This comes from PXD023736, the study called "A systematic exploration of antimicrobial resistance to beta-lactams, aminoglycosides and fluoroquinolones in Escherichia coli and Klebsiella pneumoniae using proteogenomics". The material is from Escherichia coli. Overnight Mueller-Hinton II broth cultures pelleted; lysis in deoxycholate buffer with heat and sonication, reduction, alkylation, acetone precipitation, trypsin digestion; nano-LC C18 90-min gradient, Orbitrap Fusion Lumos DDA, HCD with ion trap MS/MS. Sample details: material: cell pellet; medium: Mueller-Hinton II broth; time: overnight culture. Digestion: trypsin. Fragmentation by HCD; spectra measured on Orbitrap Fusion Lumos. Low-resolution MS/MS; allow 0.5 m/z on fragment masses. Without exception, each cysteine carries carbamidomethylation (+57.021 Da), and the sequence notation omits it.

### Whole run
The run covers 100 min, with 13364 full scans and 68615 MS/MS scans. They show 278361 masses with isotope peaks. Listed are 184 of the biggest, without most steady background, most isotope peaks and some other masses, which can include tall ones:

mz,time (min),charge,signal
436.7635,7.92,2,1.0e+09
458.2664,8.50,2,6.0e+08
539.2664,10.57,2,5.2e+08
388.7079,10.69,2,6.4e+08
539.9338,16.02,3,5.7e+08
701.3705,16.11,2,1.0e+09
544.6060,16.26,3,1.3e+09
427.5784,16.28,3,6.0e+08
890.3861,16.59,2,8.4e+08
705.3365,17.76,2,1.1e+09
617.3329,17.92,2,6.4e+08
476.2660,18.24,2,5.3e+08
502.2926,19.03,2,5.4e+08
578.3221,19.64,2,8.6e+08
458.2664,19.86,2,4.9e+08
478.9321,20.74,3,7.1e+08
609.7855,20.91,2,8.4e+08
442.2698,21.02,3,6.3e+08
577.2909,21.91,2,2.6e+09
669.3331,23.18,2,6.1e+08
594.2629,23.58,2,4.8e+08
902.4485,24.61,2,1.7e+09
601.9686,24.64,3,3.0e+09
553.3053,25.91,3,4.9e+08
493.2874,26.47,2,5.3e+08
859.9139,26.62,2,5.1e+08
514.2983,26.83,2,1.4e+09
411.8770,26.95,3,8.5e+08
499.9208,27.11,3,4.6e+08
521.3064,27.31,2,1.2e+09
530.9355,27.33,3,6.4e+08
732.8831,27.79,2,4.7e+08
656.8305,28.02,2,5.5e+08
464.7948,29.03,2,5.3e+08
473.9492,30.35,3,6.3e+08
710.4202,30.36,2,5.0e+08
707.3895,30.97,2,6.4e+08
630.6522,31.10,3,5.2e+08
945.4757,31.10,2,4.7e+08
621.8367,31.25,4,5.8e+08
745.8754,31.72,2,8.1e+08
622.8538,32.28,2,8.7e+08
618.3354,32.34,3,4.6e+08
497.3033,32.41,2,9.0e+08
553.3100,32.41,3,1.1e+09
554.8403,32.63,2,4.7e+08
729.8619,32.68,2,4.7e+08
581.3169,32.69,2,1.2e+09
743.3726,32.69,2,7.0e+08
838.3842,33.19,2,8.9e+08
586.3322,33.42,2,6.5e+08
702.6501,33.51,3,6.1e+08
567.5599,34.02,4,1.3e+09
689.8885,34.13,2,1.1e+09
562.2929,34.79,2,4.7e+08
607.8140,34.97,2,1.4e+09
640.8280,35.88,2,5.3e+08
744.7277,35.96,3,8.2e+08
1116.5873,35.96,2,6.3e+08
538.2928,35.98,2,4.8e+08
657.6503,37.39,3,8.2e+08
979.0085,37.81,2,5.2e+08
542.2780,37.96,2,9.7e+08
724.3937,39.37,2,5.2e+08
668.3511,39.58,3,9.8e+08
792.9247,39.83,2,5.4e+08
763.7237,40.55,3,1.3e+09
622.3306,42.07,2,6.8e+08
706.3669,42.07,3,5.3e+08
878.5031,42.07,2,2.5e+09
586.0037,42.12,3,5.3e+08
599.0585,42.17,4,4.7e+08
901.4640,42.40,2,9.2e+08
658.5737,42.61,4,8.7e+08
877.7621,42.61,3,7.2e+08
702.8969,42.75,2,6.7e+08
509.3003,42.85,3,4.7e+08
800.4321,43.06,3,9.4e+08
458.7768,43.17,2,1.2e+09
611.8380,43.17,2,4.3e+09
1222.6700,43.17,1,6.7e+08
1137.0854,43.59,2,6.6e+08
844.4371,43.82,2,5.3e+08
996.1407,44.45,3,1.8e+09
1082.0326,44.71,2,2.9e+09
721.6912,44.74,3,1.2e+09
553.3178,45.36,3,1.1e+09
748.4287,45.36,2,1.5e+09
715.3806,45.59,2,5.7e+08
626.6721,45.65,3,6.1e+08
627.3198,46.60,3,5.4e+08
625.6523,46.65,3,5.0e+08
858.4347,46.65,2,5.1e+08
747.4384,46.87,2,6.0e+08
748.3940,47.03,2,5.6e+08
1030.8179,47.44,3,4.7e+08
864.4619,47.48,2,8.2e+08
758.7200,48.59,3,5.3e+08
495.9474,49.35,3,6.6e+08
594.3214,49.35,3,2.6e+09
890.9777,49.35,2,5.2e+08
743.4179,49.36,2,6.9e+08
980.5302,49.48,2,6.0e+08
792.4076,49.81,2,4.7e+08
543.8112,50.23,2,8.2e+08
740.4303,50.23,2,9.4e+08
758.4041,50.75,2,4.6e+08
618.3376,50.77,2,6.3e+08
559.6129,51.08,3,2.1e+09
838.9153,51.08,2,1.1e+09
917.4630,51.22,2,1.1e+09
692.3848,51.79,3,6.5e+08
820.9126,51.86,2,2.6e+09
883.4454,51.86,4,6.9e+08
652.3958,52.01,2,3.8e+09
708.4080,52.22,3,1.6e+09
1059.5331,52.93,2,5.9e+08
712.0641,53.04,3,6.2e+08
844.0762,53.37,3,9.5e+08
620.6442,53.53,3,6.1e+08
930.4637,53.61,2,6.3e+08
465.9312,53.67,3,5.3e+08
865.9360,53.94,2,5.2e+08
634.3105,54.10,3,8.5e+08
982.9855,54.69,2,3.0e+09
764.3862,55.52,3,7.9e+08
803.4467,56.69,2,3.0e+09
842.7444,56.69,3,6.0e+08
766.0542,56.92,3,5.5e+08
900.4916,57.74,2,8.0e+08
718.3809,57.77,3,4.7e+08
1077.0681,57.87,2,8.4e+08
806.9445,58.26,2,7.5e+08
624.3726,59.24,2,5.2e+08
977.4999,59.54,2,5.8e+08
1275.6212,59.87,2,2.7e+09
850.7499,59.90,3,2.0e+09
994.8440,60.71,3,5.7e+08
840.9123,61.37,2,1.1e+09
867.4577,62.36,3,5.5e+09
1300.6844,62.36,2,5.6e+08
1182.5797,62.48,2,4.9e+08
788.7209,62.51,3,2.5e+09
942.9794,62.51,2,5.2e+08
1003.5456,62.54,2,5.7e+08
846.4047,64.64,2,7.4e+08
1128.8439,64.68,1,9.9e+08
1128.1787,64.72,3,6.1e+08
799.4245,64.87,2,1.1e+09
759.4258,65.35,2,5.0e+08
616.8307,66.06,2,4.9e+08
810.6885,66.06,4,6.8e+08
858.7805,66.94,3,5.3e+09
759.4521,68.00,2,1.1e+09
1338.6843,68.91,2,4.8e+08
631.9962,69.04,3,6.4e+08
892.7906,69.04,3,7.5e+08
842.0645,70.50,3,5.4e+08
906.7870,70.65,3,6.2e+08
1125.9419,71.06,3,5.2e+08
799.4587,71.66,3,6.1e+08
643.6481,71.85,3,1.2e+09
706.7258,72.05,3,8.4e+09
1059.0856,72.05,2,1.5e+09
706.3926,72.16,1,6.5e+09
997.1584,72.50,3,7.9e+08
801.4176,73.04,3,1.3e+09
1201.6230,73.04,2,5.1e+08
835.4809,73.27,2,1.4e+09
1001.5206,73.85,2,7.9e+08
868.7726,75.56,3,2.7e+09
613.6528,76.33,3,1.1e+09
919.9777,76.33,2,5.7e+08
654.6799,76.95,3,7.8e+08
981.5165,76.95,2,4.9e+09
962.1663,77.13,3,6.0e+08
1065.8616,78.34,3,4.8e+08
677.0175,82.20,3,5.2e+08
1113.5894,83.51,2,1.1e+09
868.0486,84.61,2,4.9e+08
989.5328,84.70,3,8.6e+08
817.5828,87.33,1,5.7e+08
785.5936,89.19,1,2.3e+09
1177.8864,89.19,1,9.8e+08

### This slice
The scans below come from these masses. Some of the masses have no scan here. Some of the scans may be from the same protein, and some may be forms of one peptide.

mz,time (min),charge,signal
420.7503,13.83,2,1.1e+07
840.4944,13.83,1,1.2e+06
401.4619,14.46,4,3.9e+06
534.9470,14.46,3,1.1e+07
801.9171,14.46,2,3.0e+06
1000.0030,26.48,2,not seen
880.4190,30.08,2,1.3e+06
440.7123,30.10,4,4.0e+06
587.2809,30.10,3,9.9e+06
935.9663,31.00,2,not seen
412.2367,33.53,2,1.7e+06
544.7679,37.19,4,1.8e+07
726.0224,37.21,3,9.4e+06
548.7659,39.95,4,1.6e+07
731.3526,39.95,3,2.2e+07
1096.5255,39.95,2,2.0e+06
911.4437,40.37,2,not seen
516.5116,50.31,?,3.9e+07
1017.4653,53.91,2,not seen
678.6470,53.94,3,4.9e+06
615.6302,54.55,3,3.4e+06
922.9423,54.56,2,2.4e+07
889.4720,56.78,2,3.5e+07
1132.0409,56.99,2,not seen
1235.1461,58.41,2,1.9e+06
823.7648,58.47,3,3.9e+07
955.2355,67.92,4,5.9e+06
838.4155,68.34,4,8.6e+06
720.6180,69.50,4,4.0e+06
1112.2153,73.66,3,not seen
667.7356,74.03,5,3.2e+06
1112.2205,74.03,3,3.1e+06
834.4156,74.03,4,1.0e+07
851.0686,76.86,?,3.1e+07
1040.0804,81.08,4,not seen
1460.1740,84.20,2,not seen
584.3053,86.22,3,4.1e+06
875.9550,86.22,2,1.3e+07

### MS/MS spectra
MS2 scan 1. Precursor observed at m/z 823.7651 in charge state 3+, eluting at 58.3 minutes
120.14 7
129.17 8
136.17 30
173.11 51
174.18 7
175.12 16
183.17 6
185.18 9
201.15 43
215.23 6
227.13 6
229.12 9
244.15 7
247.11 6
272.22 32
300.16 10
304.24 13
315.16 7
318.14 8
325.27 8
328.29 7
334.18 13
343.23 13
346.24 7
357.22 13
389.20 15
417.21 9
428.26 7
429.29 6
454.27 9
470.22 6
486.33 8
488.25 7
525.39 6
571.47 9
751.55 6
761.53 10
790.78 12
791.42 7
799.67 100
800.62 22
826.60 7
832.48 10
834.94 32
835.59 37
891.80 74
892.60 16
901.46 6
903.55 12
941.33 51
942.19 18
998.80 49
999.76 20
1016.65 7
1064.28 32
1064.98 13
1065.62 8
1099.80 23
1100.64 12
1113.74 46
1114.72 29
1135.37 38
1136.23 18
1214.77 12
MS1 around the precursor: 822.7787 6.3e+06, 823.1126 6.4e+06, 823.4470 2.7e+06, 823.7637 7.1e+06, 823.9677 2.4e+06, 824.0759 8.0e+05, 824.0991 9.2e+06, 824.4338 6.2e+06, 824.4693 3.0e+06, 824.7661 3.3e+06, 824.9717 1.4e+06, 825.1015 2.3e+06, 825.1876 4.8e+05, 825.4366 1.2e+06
Sequence: TVAAMDVLAPGIGEIIGGSQREER [90%]
Source protein: Asparagine--tRNA ligase (asnS, P0A8M0)
Identified fragments:
| m/z | ion |
|---|---|
| 799.67 | y15^2 |
| 891.80 | y17^2 |
| 941.33 | y18^2 or b20^2 |
| 173.11 | a2 |
| 998.80 | y19^2 |
| 201.15 | b2 |
| 1135.37 | y22^2 |
| 834.94 | y16^2 |
| 1064.28 | y20^2 |
| 272.22 | b3 |
| 1099.80 | y21^2 |
| 175.12 | y1 |
| 343.23 | b4 |
| 304.24 | y2 |
| 325.27 | b4-H2O |
| 244.15 | a3 |
| 315.16 | a4 |
| 183.17 | b2-H2O |
| 901.46 | y8-NH3 |

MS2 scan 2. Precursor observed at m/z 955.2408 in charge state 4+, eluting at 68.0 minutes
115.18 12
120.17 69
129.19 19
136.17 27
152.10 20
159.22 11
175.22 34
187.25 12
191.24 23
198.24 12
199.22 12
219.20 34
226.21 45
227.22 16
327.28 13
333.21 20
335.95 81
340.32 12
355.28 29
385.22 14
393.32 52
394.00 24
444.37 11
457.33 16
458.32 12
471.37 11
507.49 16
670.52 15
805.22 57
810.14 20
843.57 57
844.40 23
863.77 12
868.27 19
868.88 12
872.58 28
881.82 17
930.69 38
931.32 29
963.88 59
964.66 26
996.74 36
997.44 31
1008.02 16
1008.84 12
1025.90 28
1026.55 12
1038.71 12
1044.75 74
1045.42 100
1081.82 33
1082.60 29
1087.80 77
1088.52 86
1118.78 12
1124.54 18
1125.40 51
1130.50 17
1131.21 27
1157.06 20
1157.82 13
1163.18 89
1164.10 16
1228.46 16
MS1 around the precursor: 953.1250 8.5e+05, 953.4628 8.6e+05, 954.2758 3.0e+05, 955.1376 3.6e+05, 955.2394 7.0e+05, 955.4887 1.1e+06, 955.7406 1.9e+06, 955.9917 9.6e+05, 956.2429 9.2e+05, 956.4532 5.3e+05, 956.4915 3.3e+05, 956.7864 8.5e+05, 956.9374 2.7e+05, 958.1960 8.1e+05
Sequence: FANPQEGSVVFDDQIRGPIEFSNQELDDLIIRR [90%]
Source protein: Glutamate--tRNA ligase (gltX, P04805)
Identified fragments:
| m/z | ion |
|---|---|
| 335.95 | y5^2 |
| 1087.80 | y28^3 |
| 1044.75 | y27^3 |
| 120.17 | imm. F |
| 963.88 | y24^3 |
| 843.57 | y21^3 |
| 805.22 | y20^3 |
| 393.32 | y6^2 |
| 930.69 | b9 or y23^3 |
| 996.74 | y25^3 or y8-NH3 |
| 219.20 | b2 |
| 175.22 | y1 |
| 931.32 | b17^2 or y15^2 |
| 1025.90 | y26^3 |
| 191.24 | a2 |
| 333.21 | b3 |
| 810.14 | y13^2 |
| 1130.50 | y29^3 |
| 881.82 | y22^3 |
| 507.49 | y8^2 |
| 1008.02 | y17^2 |
| 670.52 | y5 |
| 444.37 | y3 |

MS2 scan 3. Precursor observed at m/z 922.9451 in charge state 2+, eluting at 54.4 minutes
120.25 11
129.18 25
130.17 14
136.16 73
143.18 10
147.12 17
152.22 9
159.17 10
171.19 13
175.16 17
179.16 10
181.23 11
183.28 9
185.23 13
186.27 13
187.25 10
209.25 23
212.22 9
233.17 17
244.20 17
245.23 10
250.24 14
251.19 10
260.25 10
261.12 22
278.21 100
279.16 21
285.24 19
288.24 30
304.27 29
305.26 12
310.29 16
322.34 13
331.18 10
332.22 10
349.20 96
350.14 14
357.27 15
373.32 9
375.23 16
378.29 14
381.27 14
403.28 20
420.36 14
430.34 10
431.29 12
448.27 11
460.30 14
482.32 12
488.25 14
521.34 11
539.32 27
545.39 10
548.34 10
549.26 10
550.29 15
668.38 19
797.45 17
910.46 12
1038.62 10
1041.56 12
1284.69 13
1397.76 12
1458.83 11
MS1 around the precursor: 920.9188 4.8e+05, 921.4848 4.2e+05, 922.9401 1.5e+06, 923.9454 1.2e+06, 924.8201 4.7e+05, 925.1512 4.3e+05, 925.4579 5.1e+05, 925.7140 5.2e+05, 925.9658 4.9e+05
Sequence: YNAVIDQMLEEGTAYK [99%]
Source protein: Glutamate--tRNA ligase (gltX, P04805)
Identified fragments:
| m/z | ion |
|---|---|
| 278.21 | b2 |
| 349.20 | b3 |
| 539.32 | y5 |
| 129.18 | y1-H2O |
| 261.12 | b2-NH3 |
| 668.38 | y6 |
| 147.12 | y1 |
| 797.45 | y7 |
| 310.29 | y2 |
| 381.27 | y3 |
| 350.14 | b3 13C |
| 420.36 | a4 |
| 250.24 | a2 |
| 1284.69 | y11 |
| 1397.76 | y12 |
| 482.32 | y4 |
| 1041.56 | y9 |
| 910.46 | y8 |
| 431.29 | b4-NH3 |
| 448.27 | b4 |
| 521.34 | y5-H2O or y9^2 |
| 332.22 | b3-NH3 |
| 331.18 | b3-H2O |
| 430.34 | b4-H2O |
| 260.25 | b2-H2O |

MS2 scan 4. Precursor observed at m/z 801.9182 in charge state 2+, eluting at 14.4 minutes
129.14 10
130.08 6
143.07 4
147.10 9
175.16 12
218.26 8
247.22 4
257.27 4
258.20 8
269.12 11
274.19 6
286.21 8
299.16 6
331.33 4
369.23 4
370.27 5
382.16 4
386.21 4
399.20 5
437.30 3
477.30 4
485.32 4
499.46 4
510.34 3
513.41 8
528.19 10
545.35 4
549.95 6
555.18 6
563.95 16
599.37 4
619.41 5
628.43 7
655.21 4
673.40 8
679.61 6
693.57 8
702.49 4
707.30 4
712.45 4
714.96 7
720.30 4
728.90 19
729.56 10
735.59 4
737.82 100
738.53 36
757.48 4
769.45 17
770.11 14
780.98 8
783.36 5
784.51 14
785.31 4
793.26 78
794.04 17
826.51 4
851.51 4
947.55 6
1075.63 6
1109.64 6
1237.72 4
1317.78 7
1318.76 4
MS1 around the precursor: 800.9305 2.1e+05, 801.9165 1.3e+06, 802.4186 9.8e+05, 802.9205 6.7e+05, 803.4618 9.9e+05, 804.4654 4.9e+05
Sequence: ERLEALREEQMAK [99%]
Source protein: Glutamate--tRNA ligase (gltX, P04805)
Identified fragments:
| m/z | ion |
|---|---|
| 737.82 | y12^2 |
| 793.26 | p-H2O^2 |
| 563.95 | b9^2 |
| 269.12 | b2-NH3 |
| 129.14 | y1-H2O |
| 528.19 | b4 |
| 147.10 | y1 |
| 693.57 | b11^2 |
| 286.21 | b2 |
| 258.20 | a2 |
| 218.26 | y2 |
| 1317.78 | y11 |
| 1075.63 | y9 |
| 1109.64 | b9-NH3 |
| 399.20 | b3 |
| 712.45 | b6 |
| 851.51 | b7-NH3 |
| 382.16 | b3-NH3 |
| 331.33 | y3-H2O |
| 1318.76 | y11 13C |
| 599.37 | b5 |
| 1237.72 | b10-NH3 |
| 477.30 | y4 |
| 510.34 | b4-H2O |

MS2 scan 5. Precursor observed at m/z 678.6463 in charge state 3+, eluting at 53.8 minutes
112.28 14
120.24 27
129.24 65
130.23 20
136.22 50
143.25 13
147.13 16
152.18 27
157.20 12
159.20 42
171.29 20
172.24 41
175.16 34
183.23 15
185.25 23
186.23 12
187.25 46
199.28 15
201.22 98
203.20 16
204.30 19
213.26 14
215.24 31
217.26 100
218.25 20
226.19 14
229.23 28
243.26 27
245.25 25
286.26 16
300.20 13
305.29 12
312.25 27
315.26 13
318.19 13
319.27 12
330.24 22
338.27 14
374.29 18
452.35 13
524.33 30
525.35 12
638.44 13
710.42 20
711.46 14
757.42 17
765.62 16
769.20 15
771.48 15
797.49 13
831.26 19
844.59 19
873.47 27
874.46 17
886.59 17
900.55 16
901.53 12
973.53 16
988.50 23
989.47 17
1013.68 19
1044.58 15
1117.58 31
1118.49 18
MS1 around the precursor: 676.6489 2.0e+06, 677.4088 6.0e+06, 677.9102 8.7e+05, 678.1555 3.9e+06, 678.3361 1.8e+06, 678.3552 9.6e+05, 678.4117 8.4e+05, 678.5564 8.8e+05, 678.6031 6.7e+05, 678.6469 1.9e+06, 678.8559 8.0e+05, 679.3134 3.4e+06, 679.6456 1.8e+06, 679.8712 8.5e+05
Sequence: MLEMGLNKEDYWWYR [99%]
Source protein: Asparagine--tRNA ligase (asnS, P0A8M0)
Identified fragments:
| m/z | ion |
|---|---|
| 217.26 | a2 |
| 136.22 | imm. Y |
| 159.20 | imm. W |
| 175.16 | y1 |
| 1117.58 | y7 |
| 524.33 | y3 |
| 873.47 | y5 |
| 245.25 | b2 |
| 988.50 | y6 |
| 710.42 | y4 |
| 831.26 | y12^2 |
| 1118.49 | y7 13C |
| 374.29 | b3 |
| 989.47 | y6 13C |
| 874.46 | y5 13C |
| 765.62 | y11^2 |
| 338.27 | y2 |
| 157.20 | y1-H2O |
| 525.35 | y3 13C |

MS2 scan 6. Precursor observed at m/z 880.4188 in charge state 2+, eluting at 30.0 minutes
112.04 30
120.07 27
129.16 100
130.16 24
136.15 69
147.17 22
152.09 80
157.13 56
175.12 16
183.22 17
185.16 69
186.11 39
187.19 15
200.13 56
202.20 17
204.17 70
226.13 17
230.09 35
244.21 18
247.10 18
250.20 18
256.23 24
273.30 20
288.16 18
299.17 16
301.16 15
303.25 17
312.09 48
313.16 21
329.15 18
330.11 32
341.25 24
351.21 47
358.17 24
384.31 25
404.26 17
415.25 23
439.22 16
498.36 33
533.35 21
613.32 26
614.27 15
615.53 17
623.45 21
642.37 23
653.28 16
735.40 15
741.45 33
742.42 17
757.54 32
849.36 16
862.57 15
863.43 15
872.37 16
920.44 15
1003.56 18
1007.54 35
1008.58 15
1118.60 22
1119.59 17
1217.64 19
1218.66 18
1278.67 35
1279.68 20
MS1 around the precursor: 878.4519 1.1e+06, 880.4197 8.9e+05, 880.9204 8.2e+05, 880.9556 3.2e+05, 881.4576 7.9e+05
Sequence: NDQGKVDFDKDFFGK [99%]
Source protein: Asparagine--tRNA ligase (asnS, P0A8M0)
Identified fragments:
| m/z | ion |
|---|---|
| 129.16 | y1-H2O |
| 204.17 | y2 |
| 351.21 | y3 |
| 230.09 | b2 |
| 741.45 | y6 |
| 498.36 | y4 |
| 330.11 | a3 |
| 120.07 | imm. F |
| 613.32 | y5 |
| 358.17 | b3 |
| 341.25 | b3-NH3 |
| 642.37 | b6 |
| 415.25 | b4 |
| 1118.60 | y9 |
| 147.17 | y1 |
| 1217.64 | y10 |
| 1218.66 | y10 13C |
| 1003.56 | y8 |
| 1119.59 | y9 13C |
| 202.20 | a2 |
| 742.42 | y6 13C |

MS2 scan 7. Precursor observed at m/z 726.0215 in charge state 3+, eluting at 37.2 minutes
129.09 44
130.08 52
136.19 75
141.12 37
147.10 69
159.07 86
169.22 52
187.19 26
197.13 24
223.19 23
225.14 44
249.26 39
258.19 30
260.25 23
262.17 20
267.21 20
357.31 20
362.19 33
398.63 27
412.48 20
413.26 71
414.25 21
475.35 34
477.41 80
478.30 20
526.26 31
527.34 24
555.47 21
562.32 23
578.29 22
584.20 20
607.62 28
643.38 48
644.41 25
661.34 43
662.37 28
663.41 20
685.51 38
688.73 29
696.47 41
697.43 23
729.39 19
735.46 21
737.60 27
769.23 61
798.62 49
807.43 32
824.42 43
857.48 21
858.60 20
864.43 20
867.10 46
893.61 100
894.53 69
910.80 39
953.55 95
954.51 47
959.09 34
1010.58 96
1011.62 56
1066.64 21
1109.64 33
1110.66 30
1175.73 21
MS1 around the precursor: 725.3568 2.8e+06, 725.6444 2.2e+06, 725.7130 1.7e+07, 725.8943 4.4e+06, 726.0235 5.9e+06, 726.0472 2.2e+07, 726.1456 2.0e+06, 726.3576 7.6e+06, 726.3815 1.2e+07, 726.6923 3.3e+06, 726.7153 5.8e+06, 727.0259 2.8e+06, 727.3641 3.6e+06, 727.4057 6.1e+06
Sequence: LGWSHGDQEIFTREEMIK [90%]
Source protein: Glutamate--tRNA ligase (gltX, P04805)
Identified fragments:
| m/z | ion |
|---|---|
| 893.61 | b15^2 |
| 1010.58 | b9 |
| 159.07 | imm. W |
| 147.10 | y1 |
| 1011.62 | b9 13C |
| 798.62 | y13^2 |
| 867.10 | y14^2 |
| 129.09 | y1-H2O |
| 910.80 | y15^2 |
| 475.35 | y11^3 |
| 959.09 | b16^2 |
| 607.62 | y15^3 |
| 562.32 | b10^2 |
| 260.25 | y2 |
| 578.29 | y14^3 |
| 735.46 | b7-H2O |
| 584.20 | y9^2 |
| 864.43 | b8-NH3 |
| 357.31 | b3 |

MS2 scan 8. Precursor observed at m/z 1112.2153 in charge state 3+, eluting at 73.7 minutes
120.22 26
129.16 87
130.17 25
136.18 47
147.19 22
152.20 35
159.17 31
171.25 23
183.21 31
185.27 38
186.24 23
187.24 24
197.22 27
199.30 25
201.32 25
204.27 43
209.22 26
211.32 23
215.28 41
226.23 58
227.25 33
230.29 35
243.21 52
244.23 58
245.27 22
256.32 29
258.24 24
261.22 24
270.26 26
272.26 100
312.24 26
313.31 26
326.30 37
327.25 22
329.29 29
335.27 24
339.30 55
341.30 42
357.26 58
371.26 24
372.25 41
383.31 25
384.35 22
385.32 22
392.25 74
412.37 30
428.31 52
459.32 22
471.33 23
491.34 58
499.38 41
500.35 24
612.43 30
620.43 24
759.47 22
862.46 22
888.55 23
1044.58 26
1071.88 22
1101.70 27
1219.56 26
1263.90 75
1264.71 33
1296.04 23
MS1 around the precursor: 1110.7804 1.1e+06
Sequence: DKLAAITDWTAENVHHAIQATADELEVGMGK [90%]
Source protein: Glutamate--tRNA ligase (gltX, P04805)
Identified fragments:
| m/z | ion |
|---|---|
| 129.16 | y1-H2O |
| 392.25 | y4 |
| 357.26 | b3 |
| 244.23 | b2 |
| 491.34 | y5 |
| 339.30 | b3-H2O |
| 428.31 | b4 |
| 204.27 | y2 |
| 499.38 | b5 |
| 159.17 | imm. W |
| 612.43 | b6 |
| 329.29 | a3 |
| 1101.70 | y21-H2O^2 |
| 1044.58 | b29^3 |
| 620.43 | y6 |
| 187.24 | y2-NH3 |
| 335.27 | y3 |
| 471.33 | a5 |
| 862.46 | y8 |
| 147.19 | y1 |

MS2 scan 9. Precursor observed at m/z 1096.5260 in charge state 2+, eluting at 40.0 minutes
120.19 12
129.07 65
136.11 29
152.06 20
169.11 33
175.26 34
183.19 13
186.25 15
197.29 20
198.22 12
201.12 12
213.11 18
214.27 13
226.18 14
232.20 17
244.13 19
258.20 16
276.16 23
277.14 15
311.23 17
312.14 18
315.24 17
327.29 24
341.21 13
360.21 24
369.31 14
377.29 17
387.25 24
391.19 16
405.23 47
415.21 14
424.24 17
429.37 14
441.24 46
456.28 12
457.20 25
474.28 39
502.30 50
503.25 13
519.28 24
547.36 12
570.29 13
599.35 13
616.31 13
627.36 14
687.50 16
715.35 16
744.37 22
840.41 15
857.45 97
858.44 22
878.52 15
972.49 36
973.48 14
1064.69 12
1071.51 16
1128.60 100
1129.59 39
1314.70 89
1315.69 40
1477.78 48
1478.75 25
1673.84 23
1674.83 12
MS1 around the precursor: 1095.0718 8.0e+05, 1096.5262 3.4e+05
Sequence: KFENPVYWGVDLSSEHER [99%]
Source protein: Asparagine--tRNA ligase (asnS, P0A8M0)
Identified fragments:
| m/z | ion |
|---|---|
| 1128.60 | y10 |
| 857.45 | y7 |
| 1314.70 | y11 |
| 502.30 | b4-NH3 |
| 1477.78 | y12 |
| 405.23 | b3 |
| 441.24 | y3 |
| 1315.69 | y11 13C |
| 1129.59 | y10 13C |
| 972.49 | y8 |
| 175.26 | y1 |
| 136.11 | imm. Y |
| 1478.75 | y12 13C |
| 387.25 | b3-H2O |
| 519.28 | b4 |
| 1673.84 | y14 |
| 276.16 | b2 |
| 744.37 | y6 |
| 858.44 | y7 13C |
| 377.29 | a3 |
| 424.24 | y3-NH3 |
| 687.50 | a6 |
| 1071.51 | y9 |
| 258.20 | b2-H2O |
| 715.35 | b6 |
| 840.41 | y7-NH3 |
| 878.52 | b7 |
| 973.48 | y8 13C |
| 616.31 | b5 |
| 503.25 | b4-NH3 13C |
| 599.35 | b5-NH3 |
| 570.29 | y4 |
| 120.19 | imm. F |
| 1064.69 | b8 |
| 1674.83 | y14 13C |

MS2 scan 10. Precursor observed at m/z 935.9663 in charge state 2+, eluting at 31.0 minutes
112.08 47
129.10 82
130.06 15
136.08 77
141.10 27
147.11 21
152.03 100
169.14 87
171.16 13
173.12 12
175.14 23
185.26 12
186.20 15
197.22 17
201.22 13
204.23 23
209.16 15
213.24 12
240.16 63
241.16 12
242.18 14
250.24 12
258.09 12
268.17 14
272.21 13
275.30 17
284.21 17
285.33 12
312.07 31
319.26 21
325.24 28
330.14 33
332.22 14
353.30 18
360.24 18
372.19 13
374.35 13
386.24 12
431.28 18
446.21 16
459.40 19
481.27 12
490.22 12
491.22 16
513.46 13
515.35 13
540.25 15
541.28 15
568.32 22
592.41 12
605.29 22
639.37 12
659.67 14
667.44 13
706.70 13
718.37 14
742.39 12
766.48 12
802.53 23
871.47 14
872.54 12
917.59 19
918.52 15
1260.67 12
Sequence: APVPVYAHVSMINGDDGK at M+1 [85%] or anything else [15%]
Source protein: Glutamate--tRNA ligase (gltX, P04805)
Identified fragments:
| m/z | ion |
|---|---|
| 169.14 | b2 |
| 129.10 | y1-H2O |
| 136.08 | imm. Y |
| 240.16 | a3 |
| 141.10 | a2 |
| 204.23 | y2 |
| 605.29 | y6 |
| 319.26 | y3 |
| 147.11 | y1 |
| 491.22 | y5 |
| 186.20 | y2-H2O |
| 718.37 | y7 |
| 268.17 | b3 |
| 250.24 | b3-H2O |

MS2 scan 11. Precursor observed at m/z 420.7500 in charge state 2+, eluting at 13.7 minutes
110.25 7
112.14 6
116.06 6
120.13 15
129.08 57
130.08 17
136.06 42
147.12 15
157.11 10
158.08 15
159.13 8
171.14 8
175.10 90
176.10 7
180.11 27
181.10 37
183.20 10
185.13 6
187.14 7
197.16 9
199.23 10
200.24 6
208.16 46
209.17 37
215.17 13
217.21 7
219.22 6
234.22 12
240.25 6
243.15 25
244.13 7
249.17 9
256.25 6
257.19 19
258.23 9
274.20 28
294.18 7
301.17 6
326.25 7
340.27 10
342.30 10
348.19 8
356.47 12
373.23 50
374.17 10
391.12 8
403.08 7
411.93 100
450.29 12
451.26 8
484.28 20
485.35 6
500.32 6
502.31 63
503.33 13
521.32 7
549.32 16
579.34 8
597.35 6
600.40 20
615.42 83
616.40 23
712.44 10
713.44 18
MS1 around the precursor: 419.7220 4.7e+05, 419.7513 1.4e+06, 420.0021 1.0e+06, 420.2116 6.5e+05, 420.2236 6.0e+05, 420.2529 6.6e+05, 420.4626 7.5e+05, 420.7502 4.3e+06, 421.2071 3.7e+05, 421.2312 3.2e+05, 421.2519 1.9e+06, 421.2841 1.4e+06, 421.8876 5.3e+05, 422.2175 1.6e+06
Sequence: QPLEVVR [99%]
Source protein: Glutamate--tRNA ligase (gltX, P04805)
Identified fragments:
| m/z | ion |
|---|---|
| 411.93 | p-H2O^2 |
| 175.10 | y1 |
| 615.42 | y5 |
| 502.31 | y4 |
| 373.23 | y3 |
| 208.16 | b2-H2O |
| 274.20 | y2 |
| 616.40 | y5 13C |
| 484.28 | y4-H2O |
| 257.19 | y2-NH3 |
| 549.32 | b5-H2O |
| 158.08 | y1-NH3 |
| 503.33 | y4 13C |
| 450.29 | b4-H2O |
| 712.44 | y6 |
| 157.11 | y1-H2O |
| 374.17 | y3 13C |
| 256.25 | y2-H2O |
| 597.35 | y5-H2O |

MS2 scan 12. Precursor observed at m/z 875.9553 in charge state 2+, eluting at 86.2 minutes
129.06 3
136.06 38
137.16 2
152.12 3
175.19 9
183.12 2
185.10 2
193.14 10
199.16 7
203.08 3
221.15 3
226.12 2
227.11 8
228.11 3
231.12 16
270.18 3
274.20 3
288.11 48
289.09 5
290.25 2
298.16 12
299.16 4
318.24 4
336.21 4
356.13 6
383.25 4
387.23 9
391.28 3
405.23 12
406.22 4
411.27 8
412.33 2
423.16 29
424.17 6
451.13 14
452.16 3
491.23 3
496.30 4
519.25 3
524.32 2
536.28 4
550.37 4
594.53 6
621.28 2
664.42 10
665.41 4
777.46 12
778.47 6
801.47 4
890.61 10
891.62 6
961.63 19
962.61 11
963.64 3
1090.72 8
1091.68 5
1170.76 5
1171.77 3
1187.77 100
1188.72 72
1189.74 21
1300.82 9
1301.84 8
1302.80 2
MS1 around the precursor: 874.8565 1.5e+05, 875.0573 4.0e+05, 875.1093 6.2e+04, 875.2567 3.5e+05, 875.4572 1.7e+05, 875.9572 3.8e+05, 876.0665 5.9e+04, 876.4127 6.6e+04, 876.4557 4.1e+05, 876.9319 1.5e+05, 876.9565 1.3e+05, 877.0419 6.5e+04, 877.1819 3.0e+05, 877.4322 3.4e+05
Sequence: DDGYLPEALLNYLVR [99%]
Source protein: Glutamate--tRNA ligase (gltX, P04805)
Identified fragments:
| m/z | ion |
|---|---|
| 1187.77 | y10 |
| 1188.72 | y10 13C |
| 288.11 | b3 |
| 136.06 | imm. Y |
| 423.16 | a4 |
| 961.63 | y8 |
| 231.12 | b2 |
| 451.13 | b4 |
| 777.46 | y6 |
| 962.61 | y8 13C |
| 664.42 | y5 |
| 890.61 | y7 |
| 387.23 | y3 |
| 175.19 | y1 |
| 1300.82 | y11 |
| 1301.84 | y11 13C |
| 1090.72 | y9 |
| 891.62 | y7 13C |
| 594.53 | y10^2 |
| 778.47 | y6 13C |
| 1091.68 | y9 13C |
| 1170.76 | y10-NH3 |
| 550.37 | y4 |
| 536.28 | a5 |
| 665.41 | y5 13C |
| 274.20 | y2 |
| 203.08 | a2 |
| 452.16 | b4 13C |
| 270.18 | b3-H2O |
| 1171.77 | y10-NH3 13C |

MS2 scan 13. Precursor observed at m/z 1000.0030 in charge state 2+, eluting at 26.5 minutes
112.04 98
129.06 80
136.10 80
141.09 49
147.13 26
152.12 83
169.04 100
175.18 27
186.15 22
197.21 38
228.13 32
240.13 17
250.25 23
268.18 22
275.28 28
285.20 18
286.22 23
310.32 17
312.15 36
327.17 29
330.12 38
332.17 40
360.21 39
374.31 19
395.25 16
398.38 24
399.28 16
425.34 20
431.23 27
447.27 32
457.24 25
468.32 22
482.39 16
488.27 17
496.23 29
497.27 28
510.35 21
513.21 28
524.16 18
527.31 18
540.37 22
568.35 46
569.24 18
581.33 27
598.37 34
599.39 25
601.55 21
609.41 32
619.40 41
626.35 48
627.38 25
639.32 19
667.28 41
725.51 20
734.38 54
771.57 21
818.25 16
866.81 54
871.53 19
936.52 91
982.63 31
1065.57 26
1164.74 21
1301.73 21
Sequence: APVPVYAHVSMIN(deam)GDDGKK [99%]
Source protein: Glutamate--tRNA ligase (gltX, P04805)
Identified fragments:
| m/z | ion |
|---|---|
| 169.04 | b2 |
| 129.06 | y1-H2O |
| 136.10 | imm. Y |
| 734.38 | y7 |
| 866.81 | y16^2 |
| 141.09 | a2 |
| 619.40 | y6 |
| 332.17 | y3 |
| 609.41 | b6-H2O |
| 447.27 | y4 |
| 275.28 | y2 |
| 147.13 | y1 |
| 1065.57 | y10 |
| 250.25 | b3-H2O |
| 268.18 | b3 |
| 1164.74 | y11 |
| 1301.73 | y12 |
| 240.13 | a3 |
| 818.25 | y15^2 |

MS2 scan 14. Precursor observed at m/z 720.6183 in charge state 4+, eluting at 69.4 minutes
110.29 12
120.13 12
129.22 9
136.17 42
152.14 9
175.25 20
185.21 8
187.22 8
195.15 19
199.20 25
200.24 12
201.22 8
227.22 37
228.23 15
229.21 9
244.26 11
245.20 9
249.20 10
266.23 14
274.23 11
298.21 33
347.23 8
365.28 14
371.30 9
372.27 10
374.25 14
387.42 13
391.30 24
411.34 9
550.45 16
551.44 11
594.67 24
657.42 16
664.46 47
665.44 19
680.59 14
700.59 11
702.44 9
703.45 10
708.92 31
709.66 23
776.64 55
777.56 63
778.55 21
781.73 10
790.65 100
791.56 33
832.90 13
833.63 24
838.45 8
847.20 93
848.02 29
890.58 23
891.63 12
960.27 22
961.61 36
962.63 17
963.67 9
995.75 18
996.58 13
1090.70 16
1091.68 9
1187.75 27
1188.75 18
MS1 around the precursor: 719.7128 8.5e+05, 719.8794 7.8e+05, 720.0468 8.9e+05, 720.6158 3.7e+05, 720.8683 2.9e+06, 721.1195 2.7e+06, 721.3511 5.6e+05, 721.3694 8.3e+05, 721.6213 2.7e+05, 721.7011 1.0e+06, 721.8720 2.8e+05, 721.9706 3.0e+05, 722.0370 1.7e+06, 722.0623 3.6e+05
Compared with scan 12, the neutral mass is about 1128.55 Da heavier. Shared peaks include scan 12's y3, y4, y5, y6, y7, y8, y9 and y10.
Sequence: HGAVSVMQYRDDGYLPEALLNYLVR [99%]
Source protein: Glutamate--tRNA ligase (gltX, P04805)
Identified fragments:
| m/z | ion |
|---|---|
| 790.65 | b14^2 |
| 847.20 | b15^2 |
| 777.56 | y6 |
| 664.46 | y5 |
| 136.17 | imm. Y |
| 961.61 | y8 |
| 708.92 | b13^2 |
| 1187.75 | y10 |
| 890.58 | y7 |
| 960.27 | b17^2 |
| 778.55 | y6 13C |
| 175.25 | y1 |
| 195.15 | b2 |
| 665.44 | y5 13C |
| 995.75 | b18^2 |
| 1188.75 | y10 13C |
| 962.63 | y8 13C |
| 1090.70 | y9 |
| 550.45 | y4 |
| 266.23 | b3 |
| 680.59 | b12^2 |
| 365.28 | b4 |
| 387.42 | y3 |
| 891.63 | y7 13C |
| 274.23 | y2 |
| 1091.68 | y9 13C |
| 347.23 | b4-H2O |

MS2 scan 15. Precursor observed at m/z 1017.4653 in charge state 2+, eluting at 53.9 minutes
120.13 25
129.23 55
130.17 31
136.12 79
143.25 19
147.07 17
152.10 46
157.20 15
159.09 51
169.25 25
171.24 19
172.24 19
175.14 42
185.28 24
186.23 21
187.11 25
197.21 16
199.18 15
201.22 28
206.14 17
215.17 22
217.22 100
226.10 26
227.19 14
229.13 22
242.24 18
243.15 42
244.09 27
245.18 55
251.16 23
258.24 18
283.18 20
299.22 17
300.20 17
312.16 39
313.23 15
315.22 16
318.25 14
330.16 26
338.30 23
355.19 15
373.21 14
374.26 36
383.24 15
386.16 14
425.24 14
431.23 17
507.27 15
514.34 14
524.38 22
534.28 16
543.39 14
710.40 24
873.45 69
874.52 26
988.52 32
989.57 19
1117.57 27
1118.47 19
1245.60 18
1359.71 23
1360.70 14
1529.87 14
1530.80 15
The same neutral mass as scan 5, at another charge and at about the same time. The peaks in common include scan 5's b3, y1, y2, y3, y4, y5, y6 and y7.
Sequence: MLEMGLNKEDYWWYR [99%]
Source protein: Asparagine--tRNA ligase (asnS, P0A8M0)
Identified fragments:
| m/z | ion |
|---|---|
| 217.22 | a2 |
| 136.12 | imm. Y |
| 873.45 | y5 |
| 245.18 | b2 |
| 159.09 | imm. W |
| 175.14 | y1 |
| 374.26 | b3 |
| 988.52 | y6 |
| 1117.57 | y7 |
| 874.52 | y5 13C |
| 710.40 | y4 |
| 338.30 | y2 |
| 1359.71 | y9 |
| 524.38 | y3 |
| 1118.47 | y7 13C |
| 989.57 | y6 13C |
| 1245.60 | y8 |
| 534.28 | a5 |
| 157.20 | y1-H2O |
| 507.27 | y3-NH3 |
| 1530.80 | y11 13C |
| 1529.87 | y11 |
| 1360.70 | y9 13C |

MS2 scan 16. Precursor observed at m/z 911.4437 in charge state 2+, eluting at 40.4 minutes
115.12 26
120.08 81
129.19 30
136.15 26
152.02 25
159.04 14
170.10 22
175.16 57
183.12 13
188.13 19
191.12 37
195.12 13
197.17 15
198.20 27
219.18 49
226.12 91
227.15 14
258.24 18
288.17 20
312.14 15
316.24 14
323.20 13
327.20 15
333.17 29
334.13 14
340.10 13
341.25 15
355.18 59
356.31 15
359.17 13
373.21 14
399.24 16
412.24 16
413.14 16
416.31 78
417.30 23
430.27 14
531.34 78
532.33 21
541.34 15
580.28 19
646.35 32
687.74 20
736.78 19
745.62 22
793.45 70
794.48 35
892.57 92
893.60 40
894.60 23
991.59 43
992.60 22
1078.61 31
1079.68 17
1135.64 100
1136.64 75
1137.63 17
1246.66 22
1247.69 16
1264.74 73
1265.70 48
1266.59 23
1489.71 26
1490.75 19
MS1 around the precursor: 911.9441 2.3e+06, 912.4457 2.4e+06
Against scan 2, the neutral mass is about 1996.06 Da lighter. The peaks in common include scan 2's b2, b3 and y1.
Sequence: FANPQEGSVVFDDQIR [99%]
Source protein: Glutamate--tRNA ligase (gltX, P04805)
Identified fragments:
| m/z | ion |
|---|---|
| 1135.64 | y10 |
| 892.57 | y7 |
| 531.34 | y4 |
| 416.31 | y3 |
| 1136.64 | y10 13C |
| 1264.74 | y11 |
| 793.45 | y6 |
| 175.16 | y1 |
| 219.18 | b2 |
| 1265.70 | y11 13C |
| 991.59 | y8 |
| 893.60 | y7 13C |
| 191.12 | a2 |
| 794.48 | y6 13C |
| 646.35 | y5 |
| 1078.61 | y9 |
| 333.17 | b3 |
| 1489.71 | y13 |
| 417.30 | y3 13C |
| 745.62 | y13^2 |
| 1246.66 | y11-H2O |
| 992.60 | y8 13C |
| 532.33 | y4 13C |
| 288.17 | y2 |
| 1490.75 | y13 13C |
| 1079.68 | y9 13C |
| 413.14 | b4-NH3 |
| 412.24 | b4-H2O |
| 1247.69 | y11-H2O 13C |
| 399.24 | y3-NH3 |
| 541.34 | b5-NH3 |
| 430.27 | b4 |
| 316.24 | b3-NH3 |

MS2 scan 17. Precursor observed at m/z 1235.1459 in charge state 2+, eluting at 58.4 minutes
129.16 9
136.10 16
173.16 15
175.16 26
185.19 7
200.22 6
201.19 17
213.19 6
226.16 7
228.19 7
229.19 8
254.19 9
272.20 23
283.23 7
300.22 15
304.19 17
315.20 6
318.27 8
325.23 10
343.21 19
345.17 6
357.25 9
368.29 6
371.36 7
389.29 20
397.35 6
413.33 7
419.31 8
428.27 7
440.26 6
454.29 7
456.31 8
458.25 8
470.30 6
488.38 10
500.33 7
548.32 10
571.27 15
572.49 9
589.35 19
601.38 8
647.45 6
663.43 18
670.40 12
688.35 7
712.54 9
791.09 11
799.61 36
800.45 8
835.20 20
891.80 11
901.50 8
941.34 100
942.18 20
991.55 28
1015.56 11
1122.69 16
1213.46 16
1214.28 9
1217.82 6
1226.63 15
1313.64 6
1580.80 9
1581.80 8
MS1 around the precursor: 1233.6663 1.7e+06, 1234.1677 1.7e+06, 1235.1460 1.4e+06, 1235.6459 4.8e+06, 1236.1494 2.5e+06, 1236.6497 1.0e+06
Same neutral mass as scan 1, in a different charge state and at about the same time. Shared peaks include that scan's b2, b3, b4, y1, y2, y15^2, y16^2 and y17^2.
Sequence: TVAAMDVLAPGIGEIIGGSQREER [90%]
Source protein: Asparagine--tRNA ligase (asnS, P0A8M0)
Identified fragments:
| m/z | ion |
|---|---|
| 941.34 | y18^2 |
| 799.61 | y15^2 |
| 175.16 | y1 |
| 272.20 | b3 |
| 835.20 | y16^2 |
| 343.21 | b4 |
| 589.35 | y4 or b6 |
| 201.19 | b2 |
| 304.19 | y2 |
| 173.16 | a2 |
| 571.27 | b6-H2O |
| 670.40 | b7-H2O |
| 891.80 | y17^2 |
| 325.23 | b4-H2O |
| 1580.80 | y15-NH3 |
| 254.19 | b3-H2O |
| 901.50 | y8-NH3 |
| 1581.80 | y15-NH3 13C |
| 456.31 | b5-H2O |
| 688.35 | b7 |
| 315.20 | a4 |
| 1313.64 | y12-NH3 |

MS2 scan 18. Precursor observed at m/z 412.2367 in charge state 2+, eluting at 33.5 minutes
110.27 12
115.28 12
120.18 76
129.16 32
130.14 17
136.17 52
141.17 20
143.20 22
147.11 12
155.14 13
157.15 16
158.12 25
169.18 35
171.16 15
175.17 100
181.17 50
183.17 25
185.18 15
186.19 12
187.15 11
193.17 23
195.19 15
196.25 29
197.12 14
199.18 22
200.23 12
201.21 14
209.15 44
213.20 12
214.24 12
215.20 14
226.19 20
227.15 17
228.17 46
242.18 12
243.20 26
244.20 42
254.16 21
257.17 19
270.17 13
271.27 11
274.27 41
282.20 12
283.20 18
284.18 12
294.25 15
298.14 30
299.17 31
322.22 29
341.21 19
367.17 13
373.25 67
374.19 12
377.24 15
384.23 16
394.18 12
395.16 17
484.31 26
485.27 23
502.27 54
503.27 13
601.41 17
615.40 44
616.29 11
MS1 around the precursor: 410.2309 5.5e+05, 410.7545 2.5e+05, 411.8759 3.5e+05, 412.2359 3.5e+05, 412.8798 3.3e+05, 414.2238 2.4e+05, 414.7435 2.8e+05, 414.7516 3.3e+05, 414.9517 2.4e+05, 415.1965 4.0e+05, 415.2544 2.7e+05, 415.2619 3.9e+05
Against scan 11, this peptide measures about 17.03 Da lighter. Shared peaks include scan 11's y1, y2, y3, y4 and y5.
Sequence: (pyro)-QPLEVVR [99%]
Source protein: Glutamate--tRNA ligase (gltX, P04805)
Identified fragments:
| m/z | ion |
|---|---|
| 175.17 | y1 |
| 373.25 | y3 |
| 502.27 | y4 |
| 181.17 | a2 |
| 615.40 | y5 |
| 209.15 | b2 |
| 274.27 | y2 |
| 322.22 | b3 |
| 484.31 | y4-H2O |
| 158.12 | y1-NH3 |
| 257.17 | y2-NH3 |
| 157.15 | y1-H2O |
| 294.25 | a3 |
| 503.27 | y4 13C |
| 374.19 | y3 13C |
| 616.29 | y5 13C |

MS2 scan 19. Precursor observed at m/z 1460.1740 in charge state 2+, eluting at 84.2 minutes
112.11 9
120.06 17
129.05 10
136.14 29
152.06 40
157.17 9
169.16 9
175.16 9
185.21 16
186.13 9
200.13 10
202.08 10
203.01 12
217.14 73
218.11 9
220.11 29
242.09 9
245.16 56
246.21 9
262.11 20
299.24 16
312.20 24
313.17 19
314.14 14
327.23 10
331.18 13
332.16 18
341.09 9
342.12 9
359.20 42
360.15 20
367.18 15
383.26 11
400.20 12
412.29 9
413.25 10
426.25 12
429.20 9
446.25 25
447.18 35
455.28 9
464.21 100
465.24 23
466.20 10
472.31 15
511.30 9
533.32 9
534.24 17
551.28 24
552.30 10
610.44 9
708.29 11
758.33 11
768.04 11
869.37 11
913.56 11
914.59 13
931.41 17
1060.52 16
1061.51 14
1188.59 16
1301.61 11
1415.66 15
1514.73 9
Sequence: YATDDNNHEGALNVIQAVLDNTSPFNS [90%]
Source protein: Sugar phosphatase YbiV (ybiV, P75792)
Identified fragments:
| m/z | ion |
|---|---|
| 464.21 | y4 |
| 217.14 | b2-H2O |
| 447.18 | y4-NH3 |
| 220.11 | y2 |
| 446.25 | y4-H2O |
| 551.28 | y5 |
| 465.24 | y4 13C |
| 931.41 | b8 |
| 534.24 | y5-NH3 |
| 120.06 | imm. F |
| 1188.59 | b11 |
| 1060.52 | b9 |
| 1415.66 | b13 |
| 367.18 | y3 |
| 1061.51 | b9 13C |
| 1301.61 | b12 |
| 552.30 | y5 13C |
| 202.08 | y2-H2O |
| 533.32 | y5-H2O |
| 1514.73 | b14 |

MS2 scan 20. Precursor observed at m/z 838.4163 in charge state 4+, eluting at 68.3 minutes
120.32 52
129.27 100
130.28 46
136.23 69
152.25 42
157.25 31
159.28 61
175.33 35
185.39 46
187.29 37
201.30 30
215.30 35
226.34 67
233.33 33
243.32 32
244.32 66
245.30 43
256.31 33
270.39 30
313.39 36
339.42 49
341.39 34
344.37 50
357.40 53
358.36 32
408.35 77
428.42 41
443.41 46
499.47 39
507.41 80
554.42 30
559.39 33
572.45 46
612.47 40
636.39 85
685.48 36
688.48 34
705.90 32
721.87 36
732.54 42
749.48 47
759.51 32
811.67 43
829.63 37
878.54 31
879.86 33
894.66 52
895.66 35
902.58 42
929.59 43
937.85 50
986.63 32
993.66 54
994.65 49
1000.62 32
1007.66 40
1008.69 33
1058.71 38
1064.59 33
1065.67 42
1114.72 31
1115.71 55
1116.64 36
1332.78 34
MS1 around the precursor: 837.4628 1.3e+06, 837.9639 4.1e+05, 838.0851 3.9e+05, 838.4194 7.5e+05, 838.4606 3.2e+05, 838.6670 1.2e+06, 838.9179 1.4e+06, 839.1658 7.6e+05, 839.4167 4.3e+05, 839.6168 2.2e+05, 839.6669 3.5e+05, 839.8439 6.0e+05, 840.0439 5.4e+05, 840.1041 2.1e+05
Against scan 8, the neutral mass is about 16.01 Da heavier. Shared peaks include scan 8's b2, b3, b4, b5 and b6. Shifted by that mass: scan 8's y4 to 408.35, y5 to 507.41, y6 to 636.39, y8 to 878.54.
Sequence: DKLAAITDWTAENVHHAIQATADELEVGM(ox)GK [99%]
Source protein: Glutamate--tRNA ligase (gltX, P04805)
Identified fragments:
| m/z | ion |
|---|---|
| 129.27 | y1-H2O |
| 636.39 | y6 |
| 507.41 | y5 |
| 408.35 | y4 |
| 244.32 | b2 |
| 159.28 | imm. W |
| 1115.71 | b10 |
| 993.66 | y9 |
| 357.40 | b3 |
| 937.85 | b17^2 |
| 749.48 | y7 |
| 428.42 | b4 |
| 612.47 | b6 |
| 499.47 | b5 |
| 1116.64 | b10 13C |
| 1064.59 | y10 |
| 878.54 | y8 |

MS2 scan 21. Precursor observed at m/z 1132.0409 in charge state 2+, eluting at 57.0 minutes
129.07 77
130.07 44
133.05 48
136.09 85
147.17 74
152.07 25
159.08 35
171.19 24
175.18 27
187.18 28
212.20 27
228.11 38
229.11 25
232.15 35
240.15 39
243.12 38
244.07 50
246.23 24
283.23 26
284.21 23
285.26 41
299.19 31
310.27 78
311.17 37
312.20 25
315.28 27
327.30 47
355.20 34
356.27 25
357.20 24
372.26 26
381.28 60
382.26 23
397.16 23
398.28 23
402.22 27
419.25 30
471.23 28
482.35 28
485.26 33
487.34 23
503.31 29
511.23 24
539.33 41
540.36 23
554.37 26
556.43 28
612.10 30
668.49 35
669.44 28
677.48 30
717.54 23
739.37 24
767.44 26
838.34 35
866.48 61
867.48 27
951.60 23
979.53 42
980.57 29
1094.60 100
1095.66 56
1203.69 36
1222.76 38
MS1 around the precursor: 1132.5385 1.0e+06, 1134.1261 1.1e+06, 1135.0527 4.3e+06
Relative to scan 3, this peptide measures about 418.19 Da heavier. Shared peaks include that scan's y1, y2, y3, y4, y5 and y6. Shifted by that mass: that scan's b3 to 767.44 (b6 here), b4 to 866.48 (b7 here).
Sequence: FDRYNAVIDQMLEEGTAYK [99%]
Source protein: Glutamate--tRNA ligase (gltX, P04805)
Identified fragments:
| m/z | ion |
|---|---|
| 1094.60 | b9 |
| 136.09 | imm. Y |
| 310.27 | y2 |
| 129.07 | y1-H2O |
| 147.17 | y1 |
| 866.48 | b7 |
| 381.28 | y3 |
| 1095.66 | b9 13C |
| 979.53 | b8 |
| 539.33 | y5 |
| 1222.76 | b10 |
| 668.49 | y6 |
| 677.48 | b11^2 |
| 419.25 | b3 |
| 612.10 | b10^2 |
| 980.57 | b8 13C |
| 482.35 | y4 |
| 402.22 | b3-NH3 |
| 867.48 | b7 13C |
| 554.37 | a4 |
| 767.44 | b6 |
| 739.37 | a6 |
| 951.60 | a8 |

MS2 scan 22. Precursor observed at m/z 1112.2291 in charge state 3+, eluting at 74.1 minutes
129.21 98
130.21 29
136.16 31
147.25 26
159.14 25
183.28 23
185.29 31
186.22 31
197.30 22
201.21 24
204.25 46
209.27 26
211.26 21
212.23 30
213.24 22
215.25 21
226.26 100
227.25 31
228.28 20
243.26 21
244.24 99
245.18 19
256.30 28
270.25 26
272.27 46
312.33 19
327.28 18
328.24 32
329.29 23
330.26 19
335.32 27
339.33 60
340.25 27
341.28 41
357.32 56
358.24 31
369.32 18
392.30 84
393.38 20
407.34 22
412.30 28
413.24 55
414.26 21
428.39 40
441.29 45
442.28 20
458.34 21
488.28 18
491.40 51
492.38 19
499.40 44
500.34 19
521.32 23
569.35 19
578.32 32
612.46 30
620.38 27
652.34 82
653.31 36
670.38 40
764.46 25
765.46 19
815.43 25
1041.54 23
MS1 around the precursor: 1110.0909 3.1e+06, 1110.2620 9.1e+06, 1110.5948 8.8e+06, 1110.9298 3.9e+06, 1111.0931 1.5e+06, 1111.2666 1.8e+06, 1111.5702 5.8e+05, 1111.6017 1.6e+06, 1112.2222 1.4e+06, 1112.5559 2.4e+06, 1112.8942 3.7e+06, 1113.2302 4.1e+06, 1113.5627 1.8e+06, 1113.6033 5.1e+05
Same precursor as scan 8 and at about the same time. Shared peaks include scan 8's b5, b6, y1, y2, y3, y4, y5 and y6.
Sequence: DKLAAITDWTAENVHHAIQATADELEVGMGK [90%]
Source protein: Glutamate--tRNA ligase (gltX, P04805)
Identified fragments:
| m/z | ion |
|---|---|
| 226.26 | b2-H2O |
| 244.24 | b2 |
| 129.21 | y1-H2O |
| 392.30 | y4 |
| 339.33 | b3-H2O |
| 357.32 | b3 |
| 491.40 | y5 |
| 204.25 | y2 |
| 499.40 | b5 |
| 428.39 | b4 |
| 186.22 | y2-H2O |
| 612.46 | b6 |
| 335.32 | y3 |
| 620.38 | y6 |
| 147.25 | y1 |
| 159.14 | imm. W |
| 393.38 | y4 13C |
| 500.34 | b5 13C |
| 492.38 | y5 13C |

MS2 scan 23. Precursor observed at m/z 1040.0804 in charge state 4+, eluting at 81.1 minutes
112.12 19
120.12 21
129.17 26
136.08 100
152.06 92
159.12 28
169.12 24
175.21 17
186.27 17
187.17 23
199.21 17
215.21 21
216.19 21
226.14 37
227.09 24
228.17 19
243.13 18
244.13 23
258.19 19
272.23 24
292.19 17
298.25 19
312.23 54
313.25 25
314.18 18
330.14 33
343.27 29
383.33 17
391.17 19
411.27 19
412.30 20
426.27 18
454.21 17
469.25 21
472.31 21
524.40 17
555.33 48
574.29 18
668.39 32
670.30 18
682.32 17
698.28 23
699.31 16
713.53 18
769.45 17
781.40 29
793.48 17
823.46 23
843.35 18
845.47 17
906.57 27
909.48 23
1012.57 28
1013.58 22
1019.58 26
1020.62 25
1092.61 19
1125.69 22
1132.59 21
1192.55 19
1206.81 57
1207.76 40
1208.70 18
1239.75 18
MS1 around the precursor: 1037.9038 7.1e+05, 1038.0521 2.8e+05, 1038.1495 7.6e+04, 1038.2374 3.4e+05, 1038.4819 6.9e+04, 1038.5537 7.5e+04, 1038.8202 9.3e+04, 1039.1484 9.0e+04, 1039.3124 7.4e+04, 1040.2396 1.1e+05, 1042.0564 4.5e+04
Sequence: unidentified

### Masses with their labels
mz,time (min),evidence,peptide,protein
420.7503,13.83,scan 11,QPLEVVR,gltX
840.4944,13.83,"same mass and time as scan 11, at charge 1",QPLEVVR,gltX
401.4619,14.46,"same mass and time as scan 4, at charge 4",ERLEALREEQMAK,gltX
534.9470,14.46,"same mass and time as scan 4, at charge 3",ERLEALREEQMAK,gltX
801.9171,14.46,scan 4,ERLEALREEQMAK,gltX
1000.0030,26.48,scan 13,APVPVYAHVSMIN(deam)GDDGKK,gltX
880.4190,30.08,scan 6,NDQGKVDFDKDFFGK,asnS
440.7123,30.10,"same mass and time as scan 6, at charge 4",NDQGKVDFDKDFFGK,asnS
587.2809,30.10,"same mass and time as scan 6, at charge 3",NDQGKVDFDKDFFGK,asnS
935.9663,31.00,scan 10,APVPVYAHVSMINGDDGK at M+1,gltX
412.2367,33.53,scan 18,(pyro)-QPLEVVR,gltX
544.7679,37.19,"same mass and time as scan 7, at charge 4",LGWSHGDQEIFTREEMIK,gltX
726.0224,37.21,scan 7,LGWSHGDQEIFTREEMIK,gltX
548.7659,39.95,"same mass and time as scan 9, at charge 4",KFENPVYWGVDLSSEHER,asnS
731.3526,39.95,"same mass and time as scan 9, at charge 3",KFENPVYWGVDLSSEHER,asnS
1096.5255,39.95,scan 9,KFENPVYWGVDLSSEHER,asnS
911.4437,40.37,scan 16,FANPQEGSVVFDDQIR,gltX
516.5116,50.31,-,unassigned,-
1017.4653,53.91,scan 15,MLEMGLNKEDYWWYR,asnS
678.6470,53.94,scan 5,MLEMGLNKEDYWWYR,asnS
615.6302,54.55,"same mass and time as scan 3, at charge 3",YNAVIDQMLEEGTAYK,gltX
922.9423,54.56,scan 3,YNAVIDQMLEEGTAYK,gltX
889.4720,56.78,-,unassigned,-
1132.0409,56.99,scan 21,FDRYNAVIDQMLEEGTAYK,gltX
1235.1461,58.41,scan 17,TVAAMDVLAPGIGEIIGGSQREER,asnS
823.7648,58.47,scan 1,TVAAMDVLAPGIGEIIGGSQREER,asnS
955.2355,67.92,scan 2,FANPQEGSVVFDDQIRGPIEFSNQELDDLIIRR,gltX
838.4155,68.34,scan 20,DKLAAITDWTAENVHHAIQATADELEVGM(ox)GK,gltX
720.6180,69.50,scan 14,HGAVSVMQYRDDGYLPEALLNYLVR,gltX
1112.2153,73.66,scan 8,DKLAAITDWTAENVHHAIQATADELEVGMGK,gltX
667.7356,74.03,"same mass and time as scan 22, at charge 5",DKLAAITDWTAENVHHAIQATADELEVGMGK,gltX
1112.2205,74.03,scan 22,DKLAAITDWTAENVHHAIQATADELEVGMGK,gltX
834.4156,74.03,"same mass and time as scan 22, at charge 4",DKLAAITDWTAENVHHAIQATADELEVGMGK,gltX
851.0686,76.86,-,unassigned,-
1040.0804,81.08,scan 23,unassigned,-
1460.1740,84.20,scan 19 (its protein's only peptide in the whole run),YATDDNNHEGALNVIQAVLDNTSPFNS,ybiV (rests on one peptide)
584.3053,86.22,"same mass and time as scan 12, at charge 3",DDGYLPEALLNYLVR,gltX
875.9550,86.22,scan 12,DDGYLPEALLNYLVR,gltX

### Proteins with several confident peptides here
- Scans 1, 5, 6, 9, 15 and 17: 4 peptides of Asparagine--tRNA ligase (asnS, P0A8M0). These scans cover residues 190-204, 326-343, 376-399 and 407-421 of its 466 residues.
- Scans 2, 3, 4, 7, 8, 10, 11, 12, 13, 14, 16, 18, 20, 21 and 22: 12 peptides of Glutamate--tRNA ligase (gltX, P04805). These scans cover residues 79-97, 103-115, 142-174, 219-237, 242-284 and 386-423 of its 471 residues.